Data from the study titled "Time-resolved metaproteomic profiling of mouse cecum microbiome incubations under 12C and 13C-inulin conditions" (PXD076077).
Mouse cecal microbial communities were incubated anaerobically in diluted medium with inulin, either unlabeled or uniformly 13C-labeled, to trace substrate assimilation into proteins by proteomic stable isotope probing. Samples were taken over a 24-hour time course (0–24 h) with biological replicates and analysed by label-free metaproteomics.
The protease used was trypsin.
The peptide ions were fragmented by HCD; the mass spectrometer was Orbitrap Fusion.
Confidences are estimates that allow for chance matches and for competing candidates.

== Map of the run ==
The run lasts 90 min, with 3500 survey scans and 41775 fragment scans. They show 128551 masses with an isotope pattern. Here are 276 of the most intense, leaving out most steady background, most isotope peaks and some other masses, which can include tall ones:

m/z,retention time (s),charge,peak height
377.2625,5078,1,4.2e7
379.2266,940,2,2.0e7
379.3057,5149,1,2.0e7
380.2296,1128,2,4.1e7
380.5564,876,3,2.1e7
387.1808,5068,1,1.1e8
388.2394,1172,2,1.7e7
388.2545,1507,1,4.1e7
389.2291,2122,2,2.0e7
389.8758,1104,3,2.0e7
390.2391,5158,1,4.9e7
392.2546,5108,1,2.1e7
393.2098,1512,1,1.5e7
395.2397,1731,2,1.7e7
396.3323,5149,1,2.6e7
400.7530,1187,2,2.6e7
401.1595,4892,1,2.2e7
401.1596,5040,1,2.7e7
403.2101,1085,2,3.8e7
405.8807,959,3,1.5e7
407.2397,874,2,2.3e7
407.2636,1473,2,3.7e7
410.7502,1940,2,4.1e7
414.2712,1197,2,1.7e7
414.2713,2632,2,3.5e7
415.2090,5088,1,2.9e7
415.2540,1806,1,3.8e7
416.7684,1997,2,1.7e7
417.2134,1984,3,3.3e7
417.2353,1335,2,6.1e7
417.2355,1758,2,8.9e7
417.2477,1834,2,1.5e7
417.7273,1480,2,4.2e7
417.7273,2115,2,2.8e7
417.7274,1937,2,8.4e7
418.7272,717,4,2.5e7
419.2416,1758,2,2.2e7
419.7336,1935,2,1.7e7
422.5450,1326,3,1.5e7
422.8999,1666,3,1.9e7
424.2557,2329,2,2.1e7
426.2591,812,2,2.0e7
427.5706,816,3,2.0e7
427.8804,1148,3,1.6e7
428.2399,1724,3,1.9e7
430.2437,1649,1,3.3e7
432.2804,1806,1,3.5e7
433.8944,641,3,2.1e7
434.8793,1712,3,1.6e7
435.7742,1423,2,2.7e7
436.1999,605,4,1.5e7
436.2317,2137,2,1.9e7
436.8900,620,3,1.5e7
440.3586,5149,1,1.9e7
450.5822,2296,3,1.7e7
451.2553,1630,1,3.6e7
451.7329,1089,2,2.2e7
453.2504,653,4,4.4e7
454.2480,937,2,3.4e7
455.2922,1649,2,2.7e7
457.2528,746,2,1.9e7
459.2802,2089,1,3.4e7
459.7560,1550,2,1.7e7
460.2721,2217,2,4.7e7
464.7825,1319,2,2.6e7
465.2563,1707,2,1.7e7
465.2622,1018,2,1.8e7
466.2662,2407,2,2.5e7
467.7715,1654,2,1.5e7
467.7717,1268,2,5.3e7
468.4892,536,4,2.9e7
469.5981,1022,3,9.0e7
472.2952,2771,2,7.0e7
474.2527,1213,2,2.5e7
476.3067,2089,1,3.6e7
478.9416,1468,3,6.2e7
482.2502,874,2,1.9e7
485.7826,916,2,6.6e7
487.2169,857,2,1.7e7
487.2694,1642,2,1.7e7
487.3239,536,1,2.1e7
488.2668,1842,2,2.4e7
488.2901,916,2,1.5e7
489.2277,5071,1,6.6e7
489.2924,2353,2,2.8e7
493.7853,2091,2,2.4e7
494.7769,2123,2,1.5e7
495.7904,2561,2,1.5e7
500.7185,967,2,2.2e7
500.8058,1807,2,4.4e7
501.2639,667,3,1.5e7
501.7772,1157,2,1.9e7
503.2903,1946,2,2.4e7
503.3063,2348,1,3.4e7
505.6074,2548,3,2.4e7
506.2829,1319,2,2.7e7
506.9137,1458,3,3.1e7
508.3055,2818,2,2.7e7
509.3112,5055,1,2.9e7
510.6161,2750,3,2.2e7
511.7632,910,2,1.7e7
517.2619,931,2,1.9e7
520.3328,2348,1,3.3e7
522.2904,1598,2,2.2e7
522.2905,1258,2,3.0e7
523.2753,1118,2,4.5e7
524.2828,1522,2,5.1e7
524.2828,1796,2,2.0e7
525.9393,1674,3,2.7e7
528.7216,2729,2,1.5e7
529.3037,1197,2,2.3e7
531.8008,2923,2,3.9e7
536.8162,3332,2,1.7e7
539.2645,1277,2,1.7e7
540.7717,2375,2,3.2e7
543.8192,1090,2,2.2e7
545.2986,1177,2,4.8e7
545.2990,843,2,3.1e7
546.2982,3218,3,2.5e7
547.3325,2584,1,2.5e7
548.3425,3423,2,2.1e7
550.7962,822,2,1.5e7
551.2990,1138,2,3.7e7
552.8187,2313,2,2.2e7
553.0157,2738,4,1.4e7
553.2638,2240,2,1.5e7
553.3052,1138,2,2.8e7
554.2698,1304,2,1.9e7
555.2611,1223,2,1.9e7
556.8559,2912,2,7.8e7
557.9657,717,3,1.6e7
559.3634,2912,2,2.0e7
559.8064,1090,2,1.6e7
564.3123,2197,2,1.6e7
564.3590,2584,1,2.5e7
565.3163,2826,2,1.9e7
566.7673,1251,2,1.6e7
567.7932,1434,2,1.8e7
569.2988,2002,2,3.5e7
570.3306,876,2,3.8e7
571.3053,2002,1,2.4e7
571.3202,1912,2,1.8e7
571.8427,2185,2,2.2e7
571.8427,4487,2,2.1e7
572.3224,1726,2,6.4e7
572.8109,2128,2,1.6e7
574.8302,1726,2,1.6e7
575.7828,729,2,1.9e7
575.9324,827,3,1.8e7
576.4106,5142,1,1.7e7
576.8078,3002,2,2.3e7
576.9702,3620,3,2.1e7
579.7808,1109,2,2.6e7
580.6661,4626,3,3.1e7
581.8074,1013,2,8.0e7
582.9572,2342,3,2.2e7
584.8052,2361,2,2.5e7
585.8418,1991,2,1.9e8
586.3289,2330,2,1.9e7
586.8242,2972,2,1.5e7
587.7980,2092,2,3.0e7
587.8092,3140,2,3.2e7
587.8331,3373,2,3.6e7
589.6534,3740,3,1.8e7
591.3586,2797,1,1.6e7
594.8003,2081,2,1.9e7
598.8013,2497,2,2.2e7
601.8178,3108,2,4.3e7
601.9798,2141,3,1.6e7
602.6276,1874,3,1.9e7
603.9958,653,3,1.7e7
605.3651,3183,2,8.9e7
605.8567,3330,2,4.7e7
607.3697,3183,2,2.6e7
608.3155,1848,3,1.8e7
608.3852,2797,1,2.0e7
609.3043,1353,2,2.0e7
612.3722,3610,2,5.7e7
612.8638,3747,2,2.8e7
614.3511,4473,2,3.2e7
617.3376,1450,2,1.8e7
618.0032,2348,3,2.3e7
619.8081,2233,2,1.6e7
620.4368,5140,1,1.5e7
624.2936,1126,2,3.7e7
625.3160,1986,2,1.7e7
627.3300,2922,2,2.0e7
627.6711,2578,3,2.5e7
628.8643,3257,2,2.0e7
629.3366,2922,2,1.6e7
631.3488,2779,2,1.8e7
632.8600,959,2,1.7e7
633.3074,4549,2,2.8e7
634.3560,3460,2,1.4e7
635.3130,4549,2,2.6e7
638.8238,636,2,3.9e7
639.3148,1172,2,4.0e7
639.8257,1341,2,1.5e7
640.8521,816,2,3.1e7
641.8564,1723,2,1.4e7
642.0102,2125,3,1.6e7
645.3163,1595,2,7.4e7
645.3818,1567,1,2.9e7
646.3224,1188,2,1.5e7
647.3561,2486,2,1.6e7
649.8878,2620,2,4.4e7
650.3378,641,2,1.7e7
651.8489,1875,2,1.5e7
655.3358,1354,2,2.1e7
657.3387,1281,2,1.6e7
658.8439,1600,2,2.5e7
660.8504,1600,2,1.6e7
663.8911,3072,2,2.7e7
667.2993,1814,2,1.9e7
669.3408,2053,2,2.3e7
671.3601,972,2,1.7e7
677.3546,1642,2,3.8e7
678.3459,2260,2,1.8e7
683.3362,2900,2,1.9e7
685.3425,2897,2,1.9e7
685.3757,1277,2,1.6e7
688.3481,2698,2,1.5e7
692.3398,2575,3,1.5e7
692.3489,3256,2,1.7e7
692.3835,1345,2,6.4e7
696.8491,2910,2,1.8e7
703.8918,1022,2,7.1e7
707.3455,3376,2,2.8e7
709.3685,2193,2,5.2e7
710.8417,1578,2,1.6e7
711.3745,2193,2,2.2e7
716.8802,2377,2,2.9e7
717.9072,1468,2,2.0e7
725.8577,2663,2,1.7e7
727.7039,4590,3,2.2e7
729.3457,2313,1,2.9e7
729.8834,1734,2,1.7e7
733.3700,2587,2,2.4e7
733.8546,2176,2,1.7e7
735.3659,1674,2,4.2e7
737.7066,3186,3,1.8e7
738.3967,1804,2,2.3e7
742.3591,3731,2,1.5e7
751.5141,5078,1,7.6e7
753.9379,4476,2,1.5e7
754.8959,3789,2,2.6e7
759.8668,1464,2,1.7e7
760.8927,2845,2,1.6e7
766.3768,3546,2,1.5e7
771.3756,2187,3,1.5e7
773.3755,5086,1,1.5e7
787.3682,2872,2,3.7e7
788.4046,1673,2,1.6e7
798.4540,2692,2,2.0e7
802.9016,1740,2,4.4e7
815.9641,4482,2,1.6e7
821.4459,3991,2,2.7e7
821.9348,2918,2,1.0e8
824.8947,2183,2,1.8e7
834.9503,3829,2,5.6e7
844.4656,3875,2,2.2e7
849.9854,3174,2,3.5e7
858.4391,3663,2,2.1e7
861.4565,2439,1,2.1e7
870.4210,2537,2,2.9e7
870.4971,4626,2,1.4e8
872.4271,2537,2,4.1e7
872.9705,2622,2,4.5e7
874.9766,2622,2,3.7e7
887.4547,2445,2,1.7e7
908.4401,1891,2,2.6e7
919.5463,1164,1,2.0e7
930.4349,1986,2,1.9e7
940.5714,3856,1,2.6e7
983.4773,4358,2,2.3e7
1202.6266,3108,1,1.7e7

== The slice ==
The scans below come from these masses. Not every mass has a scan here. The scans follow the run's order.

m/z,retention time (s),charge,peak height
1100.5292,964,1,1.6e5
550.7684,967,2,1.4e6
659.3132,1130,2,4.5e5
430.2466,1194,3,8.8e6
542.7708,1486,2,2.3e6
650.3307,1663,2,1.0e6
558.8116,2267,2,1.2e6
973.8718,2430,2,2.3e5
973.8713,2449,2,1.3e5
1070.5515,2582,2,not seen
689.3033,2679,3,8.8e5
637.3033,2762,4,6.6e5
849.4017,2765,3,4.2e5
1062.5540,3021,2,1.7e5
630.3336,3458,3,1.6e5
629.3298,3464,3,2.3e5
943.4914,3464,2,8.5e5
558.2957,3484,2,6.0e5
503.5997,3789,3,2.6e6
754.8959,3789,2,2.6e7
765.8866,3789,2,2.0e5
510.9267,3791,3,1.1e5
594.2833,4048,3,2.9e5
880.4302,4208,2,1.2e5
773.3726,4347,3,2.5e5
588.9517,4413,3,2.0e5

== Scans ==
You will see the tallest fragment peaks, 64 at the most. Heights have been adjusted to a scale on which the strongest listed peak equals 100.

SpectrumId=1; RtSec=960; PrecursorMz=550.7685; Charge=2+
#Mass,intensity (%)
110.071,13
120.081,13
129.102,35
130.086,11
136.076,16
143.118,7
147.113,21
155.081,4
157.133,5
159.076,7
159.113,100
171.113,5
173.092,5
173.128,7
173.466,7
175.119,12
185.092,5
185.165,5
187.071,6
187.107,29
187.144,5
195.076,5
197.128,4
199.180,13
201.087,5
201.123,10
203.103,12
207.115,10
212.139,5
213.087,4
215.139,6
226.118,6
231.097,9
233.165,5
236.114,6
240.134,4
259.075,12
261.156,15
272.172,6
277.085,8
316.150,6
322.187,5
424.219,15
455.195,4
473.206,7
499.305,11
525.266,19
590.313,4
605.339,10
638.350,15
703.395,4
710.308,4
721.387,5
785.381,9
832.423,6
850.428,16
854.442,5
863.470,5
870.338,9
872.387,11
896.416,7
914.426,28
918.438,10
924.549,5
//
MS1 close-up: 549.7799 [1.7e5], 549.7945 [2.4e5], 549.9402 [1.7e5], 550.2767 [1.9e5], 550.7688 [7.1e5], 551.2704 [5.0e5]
Call: SVEM[Oxidation]LTYNK - 99%
Ion assignments:
* 159.113 = a2
* 129.102 = y1-H2O
* 187.107 = b2
* 914.426 = y7
* 147.113 = y1
* 525.266 = y4
* 850.428 = y7-CH4SO
* 136.076 = immonium Y
* 638.350 = y5
* 424.219 = y3
* 261.156 = y2
* 259.075 = internal EM[Oxidation]-H2O
* 130.086 = y1-NH3
* 785.381 = y6
* 277.085 = internal EM[Oxidation]
* 896.416 = y7-H2O
* 215.139 = internal LT
* 316.150 = b3
* 721.387 = y6-CH4SO
* 187.144 = internal LT-CO
* 197.128 = internal LT-H2O

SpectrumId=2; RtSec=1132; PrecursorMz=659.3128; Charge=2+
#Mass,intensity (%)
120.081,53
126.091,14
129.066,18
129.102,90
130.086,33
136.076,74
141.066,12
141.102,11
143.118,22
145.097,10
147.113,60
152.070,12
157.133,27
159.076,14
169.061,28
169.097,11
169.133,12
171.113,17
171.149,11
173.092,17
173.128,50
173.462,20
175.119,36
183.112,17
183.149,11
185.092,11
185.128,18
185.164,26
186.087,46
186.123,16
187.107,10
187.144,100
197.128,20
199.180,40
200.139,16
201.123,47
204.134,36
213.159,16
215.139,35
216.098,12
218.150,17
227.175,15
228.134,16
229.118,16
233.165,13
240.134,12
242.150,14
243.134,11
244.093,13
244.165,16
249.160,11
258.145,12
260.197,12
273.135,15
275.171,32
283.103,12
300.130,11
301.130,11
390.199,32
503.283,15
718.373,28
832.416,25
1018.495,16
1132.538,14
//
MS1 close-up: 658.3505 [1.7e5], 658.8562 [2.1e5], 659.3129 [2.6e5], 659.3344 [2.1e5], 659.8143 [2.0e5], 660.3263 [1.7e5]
Call: GQNWNSQIDAGK - 99%
Ion assignments:
* 129.102 = y1-H2O
* 147.113 = y1
* 186.087 = b2
* 204.134 = y2
* 130.086 = y1-NH3
* 390.199 = y4
* 275.171 = y3
* 718.373 = y7
* 169.061 = b2-NH3
* 832.416 = y8
* 1018.495 = y9
* 186.123 = y2-H2O
* 503.283 = y5
* 1132.538 = y10
* 244.093 = internal DAG
* 258.145 = y3-NH3
* 283.103 = b3-NH3
* 300.130 = b3
* 187.107 = y2-NH3

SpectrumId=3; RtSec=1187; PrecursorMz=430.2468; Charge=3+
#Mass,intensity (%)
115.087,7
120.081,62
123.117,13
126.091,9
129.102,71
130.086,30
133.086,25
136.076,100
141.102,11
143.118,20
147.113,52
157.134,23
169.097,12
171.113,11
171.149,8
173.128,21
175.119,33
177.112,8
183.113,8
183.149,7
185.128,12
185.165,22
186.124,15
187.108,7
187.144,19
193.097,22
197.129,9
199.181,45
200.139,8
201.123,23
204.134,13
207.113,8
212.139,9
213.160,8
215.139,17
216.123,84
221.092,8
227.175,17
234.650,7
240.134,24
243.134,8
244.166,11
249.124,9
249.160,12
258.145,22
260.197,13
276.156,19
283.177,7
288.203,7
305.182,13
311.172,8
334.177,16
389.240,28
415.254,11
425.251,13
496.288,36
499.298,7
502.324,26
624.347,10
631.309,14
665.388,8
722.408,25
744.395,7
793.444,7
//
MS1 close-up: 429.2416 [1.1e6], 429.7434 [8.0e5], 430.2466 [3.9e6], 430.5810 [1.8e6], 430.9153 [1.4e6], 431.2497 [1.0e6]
Call: AGKPAAAGYLLEK - 99%
Ion assignments:
* 136.076 = immonium Y
* 129.102 = y1-H2O
* 120.081 = b3-H2O(2+)
* 147.113 = y1
* 496.288 = b6
* 130.086 = y1-NH3
* 389.240 = y3
* 502.324 = y4
* 722.408 = y6
* 240.134 = b3-NH3
* 258.145 = y2-H2O
* 276.156 = y2
* 334.177 = internal GYL
* 425.251 = b5
* 169.097 = b4-NH3(2+)
* 624.347 = b8
* 311.172 = internal PAAA
* 665.388 = y5
* 793.444 = y7
* 283.177 = internal GKP

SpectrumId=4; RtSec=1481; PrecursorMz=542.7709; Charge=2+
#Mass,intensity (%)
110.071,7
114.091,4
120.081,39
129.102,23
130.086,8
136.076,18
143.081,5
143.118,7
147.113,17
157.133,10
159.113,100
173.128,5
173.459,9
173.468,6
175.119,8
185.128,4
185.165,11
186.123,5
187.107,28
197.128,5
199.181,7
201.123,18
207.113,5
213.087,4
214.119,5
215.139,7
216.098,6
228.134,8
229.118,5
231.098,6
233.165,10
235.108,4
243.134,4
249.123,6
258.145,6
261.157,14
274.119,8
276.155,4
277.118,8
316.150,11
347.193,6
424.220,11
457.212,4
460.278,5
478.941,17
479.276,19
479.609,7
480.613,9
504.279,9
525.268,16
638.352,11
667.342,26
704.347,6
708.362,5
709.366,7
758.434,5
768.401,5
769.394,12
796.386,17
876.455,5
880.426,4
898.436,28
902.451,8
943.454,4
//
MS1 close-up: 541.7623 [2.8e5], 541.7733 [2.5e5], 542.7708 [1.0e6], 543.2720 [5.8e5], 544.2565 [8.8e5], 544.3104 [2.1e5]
Against scan 1, this peptide measures about 16.00 Da lighter. Recurring here: that scan's b2, b3, y1, y2, y3, y4 and y5. Shifted by that mass: scan 1's y6 to 769.394, y7 to 898.436.
Call: SVEMLTYNK - 99%
Ion assignments:
* 159.113 = a2
* 187.107 = b2
* 898.436 = y7
* 129.102 = y1-H2O
* 136.076 = immonium Y
* 147.113 = y1
* 525.268 = y4
* 261.157 = y2
* 769.394 = y6
* 638.352 = y5
* 424.220 = y3
* 316.150 = b3
* 130.086 = y1-NH3
* 880.426 = y7-H2O

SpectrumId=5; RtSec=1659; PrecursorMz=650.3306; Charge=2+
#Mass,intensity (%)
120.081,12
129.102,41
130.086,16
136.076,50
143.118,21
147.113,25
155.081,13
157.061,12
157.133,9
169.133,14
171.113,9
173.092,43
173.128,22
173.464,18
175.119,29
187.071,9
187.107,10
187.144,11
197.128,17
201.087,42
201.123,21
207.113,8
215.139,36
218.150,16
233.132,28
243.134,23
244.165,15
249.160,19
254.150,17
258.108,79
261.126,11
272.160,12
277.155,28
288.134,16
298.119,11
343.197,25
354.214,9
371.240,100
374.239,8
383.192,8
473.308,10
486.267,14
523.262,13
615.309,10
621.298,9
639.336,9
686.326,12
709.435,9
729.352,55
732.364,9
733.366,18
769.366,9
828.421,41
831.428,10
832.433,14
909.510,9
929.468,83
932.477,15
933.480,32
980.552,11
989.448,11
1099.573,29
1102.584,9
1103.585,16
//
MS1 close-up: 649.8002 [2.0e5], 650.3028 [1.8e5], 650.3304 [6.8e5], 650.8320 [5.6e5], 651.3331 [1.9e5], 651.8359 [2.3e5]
Call: AEGLTVNEDPVR - 99%
Ion assignments:
* 371.240 = y3
* 929.468 = y8
* 258.108 = b3
* 729.352 = y6
* 173.092 = a2
* 201.087 = b2
* 828.421 = y7
* 1099.573 = y10
* 175.119 = y1
* 254.150 = internal GLT-H2O
* 486.267 = y4
* 272.160 = internal GLT
* 615.309 = y5
* 354.214 = y3-NH3

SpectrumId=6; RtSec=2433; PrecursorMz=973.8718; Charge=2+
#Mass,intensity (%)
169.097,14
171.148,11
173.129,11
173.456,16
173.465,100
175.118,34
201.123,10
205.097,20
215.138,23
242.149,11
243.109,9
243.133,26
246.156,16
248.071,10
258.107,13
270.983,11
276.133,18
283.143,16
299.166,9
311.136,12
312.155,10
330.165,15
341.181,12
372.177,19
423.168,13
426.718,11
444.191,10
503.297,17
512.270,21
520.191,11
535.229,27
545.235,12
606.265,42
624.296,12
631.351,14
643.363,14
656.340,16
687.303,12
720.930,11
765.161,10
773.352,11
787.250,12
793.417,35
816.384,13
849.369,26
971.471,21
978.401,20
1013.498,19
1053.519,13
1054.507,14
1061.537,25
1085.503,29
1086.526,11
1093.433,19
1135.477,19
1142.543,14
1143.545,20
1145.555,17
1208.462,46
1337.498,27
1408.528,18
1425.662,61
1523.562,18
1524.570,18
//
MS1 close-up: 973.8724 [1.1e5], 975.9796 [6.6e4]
Call: FGAM[Oxidation]DAEDDEGWAC[Carbamidomethyl]EAR with an M+1 precursor - 99%
Ion assignments:
* 1208.462 = y10
* 606.265 = y5
* 175.118 = y1
* 535.229 = y4
* 1337.498 = y11
* 849.369 = y7
* 978.401 = y8
* 205.097 = b2
* 1093.433 = y9
* 1524.570 = y13 13C
* 276.133 = b3
* 1408.528 = y12
* 1523.562 = y13
* 246.156 = y2
* 423.168 = b4
* 545.235 = b6-CH4SO
* 520.191 = b5-H2O

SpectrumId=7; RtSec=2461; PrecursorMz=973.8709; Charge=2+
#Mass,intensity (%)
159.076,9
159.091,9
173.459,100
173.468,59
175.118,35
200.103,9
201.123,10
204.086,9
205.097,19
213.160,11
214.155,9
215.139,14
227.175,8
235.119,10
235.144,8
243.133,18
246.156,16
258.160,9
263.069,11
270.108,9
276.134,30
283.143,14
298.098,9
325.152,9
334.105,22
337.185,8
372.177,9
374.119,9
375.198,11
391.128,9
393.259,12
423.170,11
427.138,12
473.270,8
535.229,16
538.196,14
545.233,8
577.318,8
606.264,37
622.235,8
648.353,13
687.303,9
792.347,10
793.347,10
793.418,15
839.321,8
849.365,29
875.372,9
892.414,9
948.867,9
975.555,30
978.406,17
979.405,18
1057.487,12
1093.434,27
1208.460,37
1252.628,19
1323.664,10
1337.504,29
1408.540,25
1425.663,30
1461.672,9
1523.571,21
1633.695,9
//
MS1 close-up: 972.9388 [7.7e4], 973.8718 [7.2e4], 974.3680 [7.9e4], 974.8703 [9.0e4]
Call: FGAM[Oxidation]DAEDDEGWAC[Carbamidomethyl]EAR with an M+1 precursor - 99%
Ion assignments:
* 606.264 = y5
* 1208.460 = y10
* 175.118 = y1
* 276.134 = b3
* 849.365 = y7
* 1337.504 = y11
* 1093.434 = y9
* 1408.540 = y12
* 334.105 = internal AM[Oxidation]D
* 1523.571 = y13
* 205.097 = b2
* 979.405 = y8 13C
* 978.406 = y8
* 535.229 = y4
* 246.156 = y2
* 538.196 = b5
* 375.198 = y3
* 423.170 = b4
* 793.347 = y6 13C
* 792.347 = y6
* 391.128 = internal GAM[Oxidation]D
* 159.091 = immonium W
* 545.233 = b6-CH4SO

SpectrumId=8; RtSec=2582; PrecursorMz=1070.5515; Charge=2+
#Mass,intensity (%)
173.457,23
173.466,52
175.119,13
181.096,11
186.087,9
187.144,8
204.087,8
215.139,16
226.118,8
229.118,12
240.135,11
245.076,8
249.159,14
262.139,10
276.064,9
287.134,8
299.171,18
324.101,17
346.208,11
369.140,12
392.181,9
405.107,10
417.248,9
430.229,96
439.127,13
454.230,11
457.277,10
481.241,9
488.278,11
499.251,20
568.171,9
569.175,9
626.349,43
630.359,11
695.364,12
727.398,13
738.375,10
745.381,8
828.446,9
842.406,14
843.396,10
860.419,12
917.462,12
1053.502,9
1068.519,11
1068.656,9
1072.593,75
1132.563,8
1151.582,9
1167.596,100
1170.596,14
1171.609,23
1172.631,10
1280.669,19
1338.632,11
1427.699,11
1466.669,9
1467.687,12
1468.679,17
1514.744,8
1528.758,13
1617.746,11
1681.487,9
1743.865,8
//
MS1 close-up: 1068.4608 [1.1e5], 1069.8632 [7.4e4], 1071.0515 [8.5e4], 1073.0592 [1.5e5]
Call: LANAELTM[Oxidation]IPQNTTPVPADK - 99%
Ion assignments:
* 1167.596 = y11
* 430.229 = y4
* 626.349 = y6
* 499.251 = b5
* 1280.669 = y12
* 299.171 = b3
* 215.139 = internal LT
* 842.406 = b8-H2O
* 1528.758 = y14
* 727.398 = y7
* 860.419 = b8
* 695.364 = b7-H2O
* 1427.699 = y13
* 262.139 = y2
* 843.396 = b8-NH3
* 828.446 = y8
* 186.087 = internal AN
* 481.241 = b5-H2O
* 1053.502 = y10-NH3
* 1514.744 = b14
* 226.118 = internal PQ
* 187.144 = internal LT-CO

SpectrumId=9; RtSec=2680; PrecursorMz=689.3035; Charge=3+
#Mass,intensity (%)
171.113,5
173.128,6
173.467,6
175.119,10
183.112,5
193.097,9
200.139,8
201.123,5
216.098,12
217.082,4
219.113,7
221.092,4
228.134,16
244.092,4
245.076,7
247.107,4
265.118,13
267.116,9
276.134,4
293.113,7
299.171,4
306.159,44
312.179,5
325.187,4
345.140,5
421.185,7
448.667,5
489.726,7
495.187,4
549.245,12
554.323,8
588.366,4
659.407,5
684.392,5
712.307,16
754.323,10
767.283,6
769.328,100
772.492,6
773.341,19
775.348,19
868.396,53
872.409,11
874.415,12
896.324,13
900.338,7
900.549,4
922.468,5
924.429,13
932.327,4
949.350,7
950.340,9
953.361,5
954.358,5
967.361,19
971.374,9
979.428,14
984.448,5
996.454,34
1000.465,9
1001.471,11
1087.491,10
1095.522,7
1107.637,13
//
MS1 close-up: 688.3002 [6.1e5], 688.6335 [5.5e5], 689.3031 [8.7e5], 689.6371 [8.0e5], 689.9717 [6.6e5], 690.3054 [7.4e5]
Call: unknown

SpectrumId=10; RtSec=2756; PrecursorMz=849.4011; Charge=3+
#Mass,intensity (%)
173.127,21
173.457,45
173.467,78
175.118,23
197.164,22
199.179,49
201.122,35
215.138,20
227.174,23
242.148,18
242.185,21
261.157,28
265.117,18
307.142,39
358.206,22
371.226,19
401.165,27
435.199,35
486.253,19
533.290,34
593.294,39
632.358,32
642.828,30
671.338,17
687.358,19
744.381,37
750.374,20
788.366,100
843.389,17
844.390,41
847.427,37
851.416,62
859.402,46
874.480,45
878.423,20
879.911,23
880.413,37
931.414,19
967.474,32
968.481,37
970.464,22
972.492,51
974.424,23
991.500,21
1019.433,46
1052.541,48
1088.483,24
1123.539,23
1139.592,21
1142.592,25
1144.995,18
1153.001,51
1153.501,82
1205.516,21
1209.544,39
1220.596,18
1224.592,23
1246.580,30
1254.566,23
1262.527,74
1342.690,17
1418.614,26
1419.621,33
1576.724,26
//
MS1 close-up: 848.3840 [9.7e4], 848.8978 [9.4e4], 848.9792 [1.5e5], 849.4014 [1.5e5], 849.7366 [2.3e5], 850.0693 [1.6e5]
Call: KIEDISGFTHGVGWC[Carbamidomethyl]APQQGAC[Carbamidomethyl]K - 75%; or EIKDISGFTHGVGWC[Carbamidomethyl]APQQGAC[Carbamidomethyl]K - 15%
Ion assignments, taking the likeliest candidate:
* 788.366 = y7
* 1153.501 = y21(2+) 13C
* 1262.527 = y11
* 1153.001 = y21(2+)
* 859.402 = y8
* 1019.433 = y9
* 844.390 = b15(2+)
* 593.294 = b11(2+)
* 1209.544 = y22(2+)
* 307.142 = y2
* 880.413 = b16(2+) 13C
* 435.199 = y4
* 1419.621 = y13 13C
* 642.828 = b12(2+)
* 1418.614 = y13
* 1088.483 = y20(2+)
* 879.911 = b16(2+)
* 974.424 = y18(2+)
* 991.500 = b9
* 242.185 = b2
* 1205.516 = y10
* 486.253 = b4
* 371.226 = b3
* 671.338 = b13(2+)
* 843.389 = parent-H2O(3+)

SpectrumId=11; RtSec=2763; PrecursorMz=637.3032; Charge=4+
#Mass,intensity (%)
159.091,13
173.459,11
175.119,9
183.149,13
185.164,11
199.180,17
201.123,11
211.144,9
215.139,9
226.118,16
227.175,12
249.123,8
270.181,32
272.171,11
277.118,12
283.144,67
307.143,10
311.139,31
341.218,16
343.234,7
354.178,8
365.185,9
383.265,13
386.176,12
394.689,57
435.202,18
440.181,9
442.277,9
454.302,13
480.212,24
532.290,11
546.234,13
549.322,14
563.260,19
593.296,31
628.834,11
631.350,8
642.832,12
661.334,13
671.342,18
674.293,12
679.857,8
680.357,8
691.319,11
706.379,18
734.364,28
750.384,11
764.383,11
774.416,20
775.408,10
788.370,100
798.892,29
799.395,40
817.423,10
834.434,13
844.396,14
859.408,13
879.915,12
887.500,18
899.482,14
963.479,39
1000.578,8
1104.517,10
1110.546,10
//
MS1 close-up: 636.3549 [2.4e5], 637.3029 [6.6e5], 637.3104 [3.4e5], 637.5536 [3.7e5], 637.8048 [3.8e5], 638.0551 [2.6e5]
Call: unknown

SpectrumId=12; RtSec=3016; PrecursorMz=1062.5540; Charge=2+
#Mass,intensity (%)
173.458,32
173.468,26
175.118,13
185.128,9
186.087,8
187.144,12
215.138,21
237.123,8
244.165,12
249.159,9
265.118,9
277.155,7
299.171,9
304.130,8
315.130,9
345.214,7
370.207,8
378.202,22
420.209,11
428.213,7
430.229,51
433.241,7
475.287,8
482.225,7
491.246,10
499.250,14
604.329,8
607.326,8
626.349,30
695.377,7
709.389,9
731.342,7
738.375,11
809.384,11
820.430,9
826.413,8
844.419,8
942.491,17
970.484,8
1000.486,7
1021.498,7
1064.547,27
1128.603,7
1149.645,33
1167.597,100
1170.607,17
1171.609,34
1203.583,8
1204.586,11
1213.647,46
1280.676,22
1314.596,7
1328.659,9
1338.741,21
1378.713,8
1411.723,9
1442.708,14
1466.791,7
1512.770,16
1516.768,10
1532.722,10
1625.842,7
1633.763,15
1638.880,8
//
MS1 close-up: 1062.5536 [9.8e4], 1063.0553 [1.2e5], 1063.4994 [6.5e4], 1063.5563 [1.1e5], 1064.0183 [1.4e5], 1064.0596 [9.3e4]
Against scan 8, the neutral mass is about 15.99 Da lighter. The peaks in common include scan 8's b3, b5, y4, y6, y11 and y12. Shifted by that mass: that scan's b8 to 844.419, y13 to 1411.723, y14 to 1512.770.
Call: LANAELTMIPQNTTPVPADK - 99%
Ion assignments:
* 1167.597 = y11
* 430.229 = y4
* 626.349 = y6
* 1280.676 = y12
* 942.491 = y9
* 1512.770 = y14
* 499.250 = b5
* 315.130 = internal NAE
* 1411.723 = y13
* 709.389 = y7-H2O
* 299.171 = b3
* 185.128 = b2
* 370.207 = b4
* 844.419 = b8
* 970.484 = y18(2+)
* 826.413 = b8-H2O
* 482.225 = b5-NH3
* 1625.842 = y15
* 695.377 = b7-H2O
* 428.213 = internal NAEL

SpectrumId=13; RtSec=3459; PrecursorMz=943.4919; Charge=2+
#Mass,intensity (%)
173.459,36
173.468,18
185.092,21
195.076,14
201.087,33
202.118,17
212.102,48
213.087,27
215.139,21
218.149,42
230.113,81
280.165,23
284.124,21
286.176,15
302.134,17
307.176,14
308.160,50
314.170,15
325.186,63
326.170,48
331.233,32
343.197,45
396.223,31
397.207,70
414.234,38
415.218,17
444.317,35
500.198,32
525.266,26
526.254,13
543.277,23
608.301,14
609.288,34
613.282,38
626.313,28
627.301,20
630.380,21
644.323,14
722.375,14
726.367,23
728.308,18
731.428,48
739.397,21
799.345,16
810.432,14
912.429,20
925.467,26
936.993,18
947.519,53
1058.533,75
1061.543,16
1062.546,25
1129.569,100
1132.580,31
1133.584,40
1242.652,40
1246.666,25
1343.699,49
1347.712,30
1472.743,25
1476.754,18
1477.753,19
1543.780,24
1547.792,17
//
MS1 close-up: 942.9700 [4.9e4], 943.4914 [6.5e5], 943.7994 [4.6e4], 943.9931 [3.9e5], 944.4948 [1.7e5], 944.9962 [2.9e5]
Call: QTLAETLADPDTGEIIAK - 99%
Ion assignments:
* 1129.569 = y11
* 230.113 = b2
* 1058.533 = y10
* 397.207 = b4-NH3
* 325.186 = b3-H2O
* 1343.699 = y13
* 212.102 = b2-H2O
* 731.428 = y7
* 326.170 = b3-NH3
* 343.197 = b3
* 218.149 = y2
* 1242.652 = y12
* 414.234 = b4
* 613.282 = internal PDTGEI
* 444.317 = y4
* 201.087 = internal AE
* 331.233 = y3
* 500.198 = internal PDTGE
* 396.223 = b4-H2O
* 626.313 = b6-H2O
* 213.087 = b2-NH3
* 525.266 = b5-H2O
* 925.467 = b9-H2O
* 1472.743 = y14
* 1543.780 = y15
* 543.277 = b5
* 215.139 = internal TL
* 630.380 = y6
* 284.124 = internal ADP
* 739.397 = b7-H2O
* 627.301 = b6-NH3
* 415.218 = internal TLAE
* 302.134 = internal AET
* 202.118 = a2
* 286.176 = internal TLA
* 314.170 = internal LAE
* 644.323 = b6
* 810.432 = b8-H2O
* 526.254 = b5-NH3

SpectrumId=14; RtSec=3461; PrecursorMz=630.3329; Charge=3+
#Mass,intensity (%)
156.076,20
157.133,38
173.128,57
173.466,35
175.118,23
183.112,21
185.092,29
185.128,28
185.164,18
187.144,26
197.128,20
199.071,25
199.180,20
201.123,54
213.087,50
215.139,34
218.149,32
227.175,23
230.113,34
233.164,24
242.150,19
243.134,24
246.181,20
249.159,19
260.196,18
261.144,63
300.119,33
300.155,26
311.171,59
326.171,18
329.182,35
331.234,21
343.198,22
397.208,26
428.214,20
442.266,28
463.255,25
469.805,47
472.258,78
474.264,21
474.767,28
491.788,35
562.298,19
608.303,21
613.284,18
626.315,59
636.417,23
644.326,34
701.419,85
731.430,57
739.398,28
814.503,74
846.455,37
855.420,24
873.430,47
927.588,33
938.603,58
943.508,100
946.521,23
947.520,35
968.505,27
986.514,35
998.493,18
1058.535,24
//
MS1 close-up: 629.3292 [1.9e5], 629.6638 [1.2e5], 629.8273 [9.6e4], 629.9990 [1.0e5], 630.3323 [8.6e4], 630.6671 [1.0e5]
Call: QTLAETLADPDTGEIIAK with an M+3 precursor - 99%
Ion assignments:
* 943.508 = y9
* 472.258 = y9(2+)
* 626.315 = b6-H2O
* 731.430 = y7
* 201.123 = y2-NH3
* 213.087 = b2-NH3
* 846.455 = y8
* 644.326 = b6
* 230.113 = b2
* 218.149 = y2
* 739.398 = b7-H2O
* 300.155 = internal LAD
* 397.208 = b4-NH3
* 463.255 = y9-H2O(2+)
* 1058.535 = y10
* 343.198 = b3
* 331.234 = y3
* 613.284 = internal PDTGEI
* 326.171 = b3-NH3

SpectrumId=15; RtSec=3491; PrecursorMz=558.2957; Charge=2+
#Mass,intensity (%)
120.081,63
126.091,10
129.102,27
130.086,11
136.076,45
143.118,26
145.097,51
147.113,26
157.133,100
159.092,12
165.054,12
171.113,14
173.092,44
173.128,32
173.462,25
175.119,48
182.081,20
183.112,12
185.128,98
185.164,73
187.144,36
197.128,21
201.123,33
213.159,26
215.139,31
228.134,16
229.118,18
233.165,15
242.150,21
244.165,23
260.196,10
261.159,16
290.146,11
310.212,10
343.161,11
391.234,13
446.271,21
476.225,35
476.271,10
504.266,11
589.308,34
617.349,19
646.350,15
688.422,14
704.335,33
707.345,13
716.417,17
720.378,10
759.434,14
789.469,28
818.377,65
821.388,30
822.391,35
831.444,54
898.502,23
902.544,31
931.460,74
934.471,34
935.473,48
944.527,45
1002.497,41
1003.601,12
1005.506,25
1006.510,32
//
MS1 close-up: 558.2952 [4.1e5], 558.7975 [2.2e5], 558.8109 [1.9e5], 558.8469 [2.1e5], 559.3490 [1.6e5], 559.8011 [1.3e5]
Call: IALNDIWDR - 50%; or IALNDLWDR - 50%
Ion assignments, taking the likeliest candidate:
* 157.133 = a2
* 185.128 = b2
* 931.460 = y7
* 818.377 = y6
* 175.119 = y1
* 1002.497 = y8
* 476.225 = y3
* 589.308 = y4
* 704.335 = y5
* 159.092 = immonium W
* 290.146 = y2
* 343.161 = internal LND

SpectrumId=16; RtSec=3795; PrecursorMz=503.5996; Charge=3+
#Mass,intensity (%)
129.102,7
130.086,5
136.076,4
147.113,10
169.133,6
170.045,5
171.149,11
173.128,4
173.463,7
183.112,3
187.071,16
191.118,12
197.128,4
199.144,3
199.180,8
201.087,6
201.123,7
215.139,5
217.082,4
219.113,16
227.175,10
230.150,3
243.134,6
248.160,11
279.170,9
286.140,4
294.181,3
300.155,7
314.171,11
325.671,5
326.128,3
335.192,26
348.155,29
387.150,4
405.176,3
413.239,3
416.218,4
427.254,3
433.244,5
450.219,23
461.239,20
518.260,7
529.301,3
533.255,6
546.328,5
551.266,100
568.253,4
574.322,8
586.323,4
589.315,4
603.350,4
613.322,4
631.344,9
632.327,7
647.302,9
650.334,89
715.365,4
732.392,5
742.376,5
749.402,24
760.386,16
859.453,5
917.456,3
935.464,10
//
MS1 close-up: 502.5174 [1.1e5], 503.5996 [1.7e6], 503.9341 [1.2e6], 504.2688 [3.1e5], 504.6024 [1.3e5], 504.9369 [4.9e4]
Call: FAELLGEVVTDSTK - 99%
Ion assignments:
* 551.266 = y5
* 650.334 = y6
* 348.155 = b3
* 335.192 = y3
* 749.402 = y7
* 450.219 = y4
* 461.239 = b4
* 760.386 = b7
* 219.113 = b2
* 187.071 = internal GE
* 191.118 = a2
* 314.171 = internal AEL
* 248.160 = y2
* 171.149 = internal VV-CO
* 147.113 = y1
* 935.464 = y9
* 227.175 = internal LL
* 631.344 = b6
* 199.180 = internal LL-CO
* 574.322 = b5
* 129.102 = y1-H2O
* 201.123 = internal VT
* 300.155 = internal LGE
* 632.327 = y6-H2O
* 243.134 = internal EL
* 533.255 = y5-H2O
* 201.087 = internal AE
* 433.244 = a4
* 859.453 = b8
* 732.392 = a7
* 130.086 = y1-NH3
* 325.671 = y6(2+)
* 546.328 = a5
* 215.139 = internal EL-CO
* 742.376 = b7-H2O
* 173.128 = internal VT-CO
* 217.082 = internal TD
* 286.140 = internal GEV
* 603.350 = a6
* 199.144 = internal VV
* 413.239 = internal ELLG
* 230.150 = y2-H2O
* 917.456 = y9-H2O
* 183.112 = internal VT-H2O
* 427.254 = internal AELL

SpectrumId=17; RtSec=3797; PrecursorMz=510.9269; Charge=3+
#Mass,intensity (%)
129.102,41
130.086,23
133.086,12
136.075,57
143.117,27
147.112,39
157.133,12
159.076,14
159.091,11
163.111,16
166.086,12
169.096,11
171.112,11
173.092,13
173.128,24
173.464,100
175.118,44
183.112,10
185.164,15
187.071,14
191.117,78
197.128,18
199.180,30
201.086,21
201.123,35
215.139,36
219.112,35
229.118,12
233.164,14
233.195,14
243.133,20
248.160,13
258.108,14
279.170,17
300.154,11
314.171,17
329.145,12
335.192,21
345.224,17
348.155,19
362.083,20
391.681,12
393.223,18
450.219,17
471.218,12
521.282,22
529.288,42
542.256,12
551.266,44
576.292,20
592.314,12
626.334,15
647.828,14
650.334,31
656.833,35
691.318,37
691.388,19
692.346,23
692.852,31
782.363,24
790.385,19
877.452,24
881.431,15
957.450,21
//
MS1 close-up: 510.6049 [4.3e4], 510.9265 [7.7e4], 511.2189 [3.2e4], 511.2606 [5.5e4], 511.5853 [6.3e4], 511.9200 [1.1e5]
Compared with scan 16, this peptide measures about 21.98 Da heavier. Recurring here: scan 16's b2, b3, y1, y2, y3, y4, y5 and y6. Moved by the same mass: scan 16's b7 to 782.363, b8 to 881.431, y9 to 957.450.
Call: FAELLGEVVTDSTK and a sodium ion in place of a proton (+21.982 Da), position not fixed by the fragments - 90%
Ion assignments:
* 191.117 = a2
* 551.266 = y5
* 129.102 = y1-H2O
* 147.112 = y1
* 219.112 = b2
* 656.833 = y12(2+)
* 692.852 = y13(2+) 13C
* 650.334 = y6
* 782.363 = b7
* 692.346 = y13(2+)
* 130.086 = y1-NH3
* 335.192 = y3
* 957.450 = y9
* 348.155 = b3
* 314.171 = internal AEL
* 450.219 = y4
* 881.431 = b8
* 647.828 = y12-H2O(2+)
* 248.160 = y2
* 592.314 = y11(2+)

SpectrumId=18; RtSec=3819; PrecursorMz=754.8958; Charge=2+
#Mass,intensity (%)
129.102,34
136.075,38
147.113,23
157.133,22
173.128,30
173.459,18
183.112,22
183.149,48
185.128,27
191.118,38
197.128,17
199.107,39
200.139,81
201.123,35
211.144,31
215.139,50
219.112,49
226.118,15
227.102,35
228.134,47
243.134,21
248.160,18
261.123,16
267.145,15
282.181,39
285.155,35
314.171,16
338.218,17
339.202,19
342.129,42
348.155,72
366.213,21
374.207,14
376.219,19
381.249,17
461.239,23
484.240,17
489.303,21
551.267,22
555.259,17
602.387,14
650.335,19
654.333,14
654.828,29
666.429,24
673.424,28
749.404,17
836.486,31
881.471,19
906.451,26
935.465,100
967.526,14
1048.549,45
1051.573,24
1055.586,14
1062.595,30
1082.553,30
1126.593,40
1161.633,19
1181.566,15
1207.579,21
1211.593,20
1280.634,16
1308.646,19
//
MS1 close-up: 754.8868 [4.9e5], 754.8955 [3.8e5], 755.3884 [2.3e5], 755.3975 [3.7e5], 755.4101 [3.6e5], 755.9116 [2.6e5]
The same neutral mass as scan 16, at another charge and at about the same time. Recurring here: scan 16's b3, b4, y1, y2, y5, y6, y7 and y9.
Call: FAELLGEVVTDSTK - 99%
Ion assignments:
* 935.465 = y9
* 348.155 = b3
* 219.112 = b2
* 1048.549 = y10
* 191.118 = a2
* 129.102 = y1-H2O
* 461.239 = b4
* 147.113 = y1
* 551.267 = y5
* 1161.633 = y11
* 650.335 = y6
* 248.160 = y2
* 749.404 = y7
* 314.171 = internal AEL
Likely co-fragmented peptide: VTPEDMYALIQTK (2+), giving b2 201.123, y3 376.219, y4 489.303, y5 602.387, y6 673.424, y7 836.486, y8 967.526, y9 1082.553, y10 1211.593, y11 1308.646

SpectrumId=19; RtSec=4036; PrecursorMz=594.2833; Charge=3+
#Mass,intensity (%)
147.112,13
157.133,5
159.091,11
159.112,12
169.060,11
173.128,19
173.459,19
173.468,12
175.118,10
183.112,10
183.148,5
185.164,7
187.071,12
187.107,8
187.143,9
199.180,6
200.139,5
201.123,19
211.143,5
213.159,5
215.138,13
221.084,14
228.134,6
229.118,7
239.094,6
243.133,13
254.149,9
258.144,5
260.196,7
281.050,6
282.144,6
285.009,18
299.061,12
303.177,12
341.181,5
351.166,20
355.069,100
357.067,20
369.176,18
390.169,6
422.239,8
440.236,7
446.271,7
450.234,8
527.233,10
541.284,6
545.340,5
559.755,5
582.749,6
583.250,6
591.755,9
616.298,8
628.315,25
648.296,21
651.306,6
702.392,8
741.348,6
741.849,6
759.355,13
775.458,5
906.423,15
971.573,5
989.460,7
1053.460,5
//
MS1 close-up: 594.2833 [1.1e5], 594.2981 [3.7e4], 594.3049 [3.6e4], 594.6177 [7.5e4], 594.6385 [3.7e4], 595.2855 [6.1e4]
Call: EGLSVLEM[Oxidation]FMSTHGAR - 99%
Ion assignments:
* 628.315 = y6
* 648.296 = y11(2+)
* 369.176 = b4-H2O
* 906.423 = y8
* 759.355 = y7
* 303.177 = y3
* 187.071 = b2
* 169.060 = b2-H2O
* 527.233 = y9(2+)
* 175.118 = y1
* 591.755 = y10(2+)
* 616.298 = y11-CH4SO(2+)
* 440.236 = y4
* 989.460 = y9-CH4SO
* 741.849 = y13(2+) 13C
* 583.250 = y10-H2O(2+) 13C
* 282.144 = b3-H2O
* 741.348 = y13(2+)
* 582.749 = y10-H2O(2+)
* 541.284 = y5
* 390.169 = internal LEM[Oxidation]
* 1053.460 = y9
* 559.755 = y10-CH4SO(2+)
* 258.144 = internal GLS

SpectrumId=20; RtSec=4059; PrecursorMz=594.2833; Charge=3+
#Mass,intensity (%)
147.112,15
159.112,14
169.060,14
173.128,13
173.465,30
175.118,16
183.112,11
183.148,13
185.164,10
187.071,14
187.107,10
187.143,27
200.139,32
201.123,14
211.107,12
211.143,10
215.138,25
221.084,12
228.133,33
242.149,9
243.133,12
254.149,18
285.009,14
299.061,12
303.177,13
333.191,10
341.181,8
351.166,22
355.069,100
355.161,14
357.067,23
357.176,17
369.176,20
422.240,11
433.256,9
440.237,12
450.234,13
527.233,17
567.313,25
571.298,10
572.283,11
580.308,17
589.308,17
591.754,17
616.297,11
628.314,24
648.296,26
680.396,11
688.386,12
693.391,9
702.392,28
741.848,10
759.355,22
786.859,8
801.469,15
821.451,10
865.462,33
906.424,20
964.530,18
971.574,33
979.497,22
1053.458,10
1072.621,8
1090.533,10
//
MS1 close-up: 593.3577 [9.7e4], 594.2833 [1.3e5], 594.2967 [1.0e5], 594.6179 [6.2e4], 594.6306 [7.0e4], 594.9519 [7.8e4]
The same precursor as scan 19 and at about the same time. Recurring here: that scan's y4, y6, y7, y8, y9, y9(2+), y10(2+) and y11(2+).
Call: EGLSVLEM[Oxidation]FMSTHGAR - 99%
Ion assignments:
* 648.296 = y11(2+)
* 628.314 = y6
* 759.355 = y7
* 906.424 = y8
* 369.176 = b4-H2O
* 591.754 = y10(2+)
* 527.233 = y9(2+)
* 175.118 = y1
* 187.071 = b2
* 169.060 = b2-H2O
* 303.177 = y3
* 440.237 = y4
* 616.297 = y11-CH4SO(2+)
* 1053.458 = y9

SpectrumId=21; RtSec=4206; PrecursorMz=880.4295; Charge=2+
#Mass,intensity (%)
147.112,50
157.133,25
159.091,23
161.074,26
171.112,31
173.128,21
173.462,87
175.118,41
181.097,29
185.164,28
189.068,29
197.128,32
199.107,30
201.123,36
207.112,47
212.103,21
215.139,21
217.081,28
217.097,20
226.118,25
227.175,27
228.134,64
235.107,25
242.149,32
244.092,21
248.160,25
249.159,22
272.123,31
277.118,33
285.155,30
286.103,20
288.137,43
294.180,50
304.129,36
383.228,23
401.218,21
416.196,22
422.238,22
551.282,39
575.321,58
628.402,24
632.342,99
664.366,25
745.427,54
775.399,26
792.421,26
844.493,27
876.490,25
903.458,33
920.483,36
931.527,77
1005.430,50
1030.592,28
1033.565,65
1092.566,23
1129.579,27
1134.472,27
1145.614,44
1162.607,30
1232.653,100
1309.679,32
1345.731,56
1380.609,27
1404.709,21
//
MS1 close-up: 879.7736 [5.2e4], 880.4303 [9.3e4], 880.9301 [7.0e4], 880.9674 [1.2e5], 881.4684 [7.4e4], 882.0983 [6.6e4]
Call: FSSEFELQQLEQFK - 99%
Ion assignments:
* 1033.565 = y8
* 147.112 = y1
* 294.180 = y2
* 207.112 = a2
* 551.282 = y4
* 304.129 = b3-H2O
* 920.483 = y7
* 903.458 = y7-NH3
* 1309.679 = y10
* 1162.607 = y9
* 792.421 = y6
* 775.399 = y6-NH3
* 664.366 = y5
* 235.107 = b2
* 422.238 = y3
* 217.097 = b2-H2O

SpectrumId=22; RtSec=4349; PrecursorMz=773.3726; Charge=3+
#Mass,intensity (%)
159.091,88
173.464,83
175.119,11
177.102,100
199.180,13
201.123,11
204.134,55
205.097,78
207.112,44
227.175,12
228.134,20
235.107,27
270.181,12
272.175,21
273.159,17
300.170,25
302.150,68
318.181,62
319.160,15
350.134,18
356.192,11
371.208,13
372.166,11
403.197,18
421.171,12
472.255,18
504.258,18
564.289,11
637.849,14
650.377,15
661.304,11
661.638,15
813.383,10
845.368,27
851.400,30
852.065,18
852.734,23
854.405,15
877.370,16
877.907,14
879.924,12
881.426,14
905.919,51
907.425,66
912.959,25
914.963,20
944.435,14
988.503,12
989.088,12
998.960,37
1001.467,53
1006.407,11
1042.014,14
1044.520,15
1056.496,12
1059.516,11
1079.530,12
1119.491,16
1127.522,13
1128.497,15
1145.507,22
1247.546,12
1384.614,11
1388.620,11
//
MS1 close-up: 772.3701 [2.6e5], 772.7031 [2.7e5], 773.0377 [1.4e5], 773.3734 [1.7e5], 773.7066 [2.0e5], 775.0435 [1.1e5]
Call: YADAAPMLHEMADLHN[Deamidated]ILYK with an M+1 precursor - 40%; or YADAAPMLHEMADLHNILYK with an M+2 precursor - 15%; or other - 45%
Ion assignments, taking the likeliest candidate:
* 207.112 = a2
* 235.107 = b2
* 350.134 = b3
* 1042.014 = y18(2+)
* 421.171 = b4

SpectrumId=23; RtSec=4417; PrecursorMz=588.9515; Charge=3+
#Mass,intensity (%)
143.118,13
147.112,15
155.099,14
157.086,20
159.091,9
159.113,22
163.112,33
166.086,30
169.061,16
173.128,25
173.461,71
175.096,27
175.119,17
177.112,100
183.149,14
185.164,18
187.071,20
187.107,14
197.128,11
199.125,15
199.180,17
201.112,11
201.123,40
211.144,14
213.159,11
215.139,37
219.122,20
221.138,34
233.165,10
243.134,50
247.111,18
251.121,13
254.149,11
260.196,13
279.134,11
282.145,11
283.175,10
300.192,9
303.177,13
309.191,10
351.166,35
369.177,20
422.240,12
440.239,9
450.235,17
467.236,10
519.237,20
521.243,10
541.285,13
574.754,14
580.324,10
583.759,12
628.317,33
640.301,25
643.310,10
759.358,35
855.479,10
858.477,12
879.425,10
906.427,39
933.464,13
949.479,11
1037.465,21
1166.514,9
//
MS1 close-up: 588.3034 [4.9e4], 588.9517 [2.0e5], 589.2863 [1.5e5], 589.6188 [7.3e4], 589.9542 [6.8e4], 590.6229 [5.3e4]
Compared with scan 19, this peptide measures about 16.00 Da lighter. Shared peaks include scan 19's b2, y1, y3, y4, y5, y6, y7 and y8. Shifted by that mass, divided by the ion's charge: that scan's y9 to 1037.465, y9(2+) to 519.237, y10(2+) to 583.759, y11(2+) to 640.301.
Call: EGLSVLEMFMSTHGAR - 99%
Ion assignments:
* 906.427 = y8
* 759.358 = y7
* 628.317 = y6
* 640.301 = y11(2+)
* 1037.465 = y9
* 187.071 = b2
* 519.237 = y9(2+)
* 369.177 = b4-H2O
* 175.119 = y1
* 169.061 = b2-H2O
* 574.754 = y10-H2O(2+)
* 303.177 = y3
* 541.285 = y5
* 583.759 = y10(2+)
* 282.145 = b3-H2O
* 521.243 = internal LEMF
* 440.239 = y4
* 1166.514 = y10
* 300.192 = internal LSV

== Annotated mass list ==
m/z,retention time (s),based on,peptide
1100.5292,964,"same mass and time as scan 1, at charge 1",SVEM[Oxidation]LTYNK
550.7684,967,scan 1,SVEM[Oxidation]LTYNK
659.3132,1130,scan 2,GQNWNSQIDAGK
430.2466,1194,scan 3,AGKPAAAGYLLEK
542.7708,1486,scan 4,SVEMLTYNK
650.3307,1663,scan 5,AEGLTVNEDPVR
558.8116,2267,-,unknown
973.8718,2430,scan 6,FGAM[Oxidation]DAEDDEGWAC[Carbamidomethyl]EAR with an M+1 precursor
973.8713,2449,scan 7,FGAM[Oxidation]DAEDDEGWAC[Carbamidomethyl]EAR with an M+1 precursor
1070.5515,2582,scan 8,LANAELTM[Oxidation]IPQNTTPVPADK
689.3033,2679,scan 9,unknown
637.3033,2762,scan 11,unknown
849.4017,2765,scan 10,KIEDISGFTHGVGWC[Carbamidomethyl]APQQGAC[Carbamidomethyl]K (uncertain)
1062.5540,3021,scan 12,LANAELTMIPQNTTPVPADK
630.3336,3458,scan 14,QTLAETLADPDTGEIIAK with an M+3 precursor
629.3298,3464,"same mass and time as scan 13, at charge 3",QTLAETLADPDTGEIIAK
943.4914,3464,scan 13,QTLAETLADPDTGEIIAK
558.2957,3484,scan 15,IALNDIWDR (I or L uncertain)
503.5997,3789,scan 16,FAELLGEVVTDSTK
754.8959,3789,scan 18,FAELLGEVVTDSTK
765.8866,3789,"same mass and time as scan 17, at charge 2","FAELLGEVVTDSTK plus a sodium ion in place of a proton (+21.982 Da), site not determined"
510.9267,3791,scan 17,FAELLGEVVTDSTK with a sodium ion in place of a proton (+21.982 Da); the site is not settled
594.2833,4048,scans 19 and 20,EGLSVLEM[Oxidation]FMSTHGAR
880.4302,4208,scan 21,FSSEFELQQLEQFK
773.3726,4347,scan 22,YADAAPMLHEMADLHN[Deamidated]ILYK with an M+1 precursor (only a guess)
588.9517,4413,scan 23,EGLSVLEMFMSTHGAR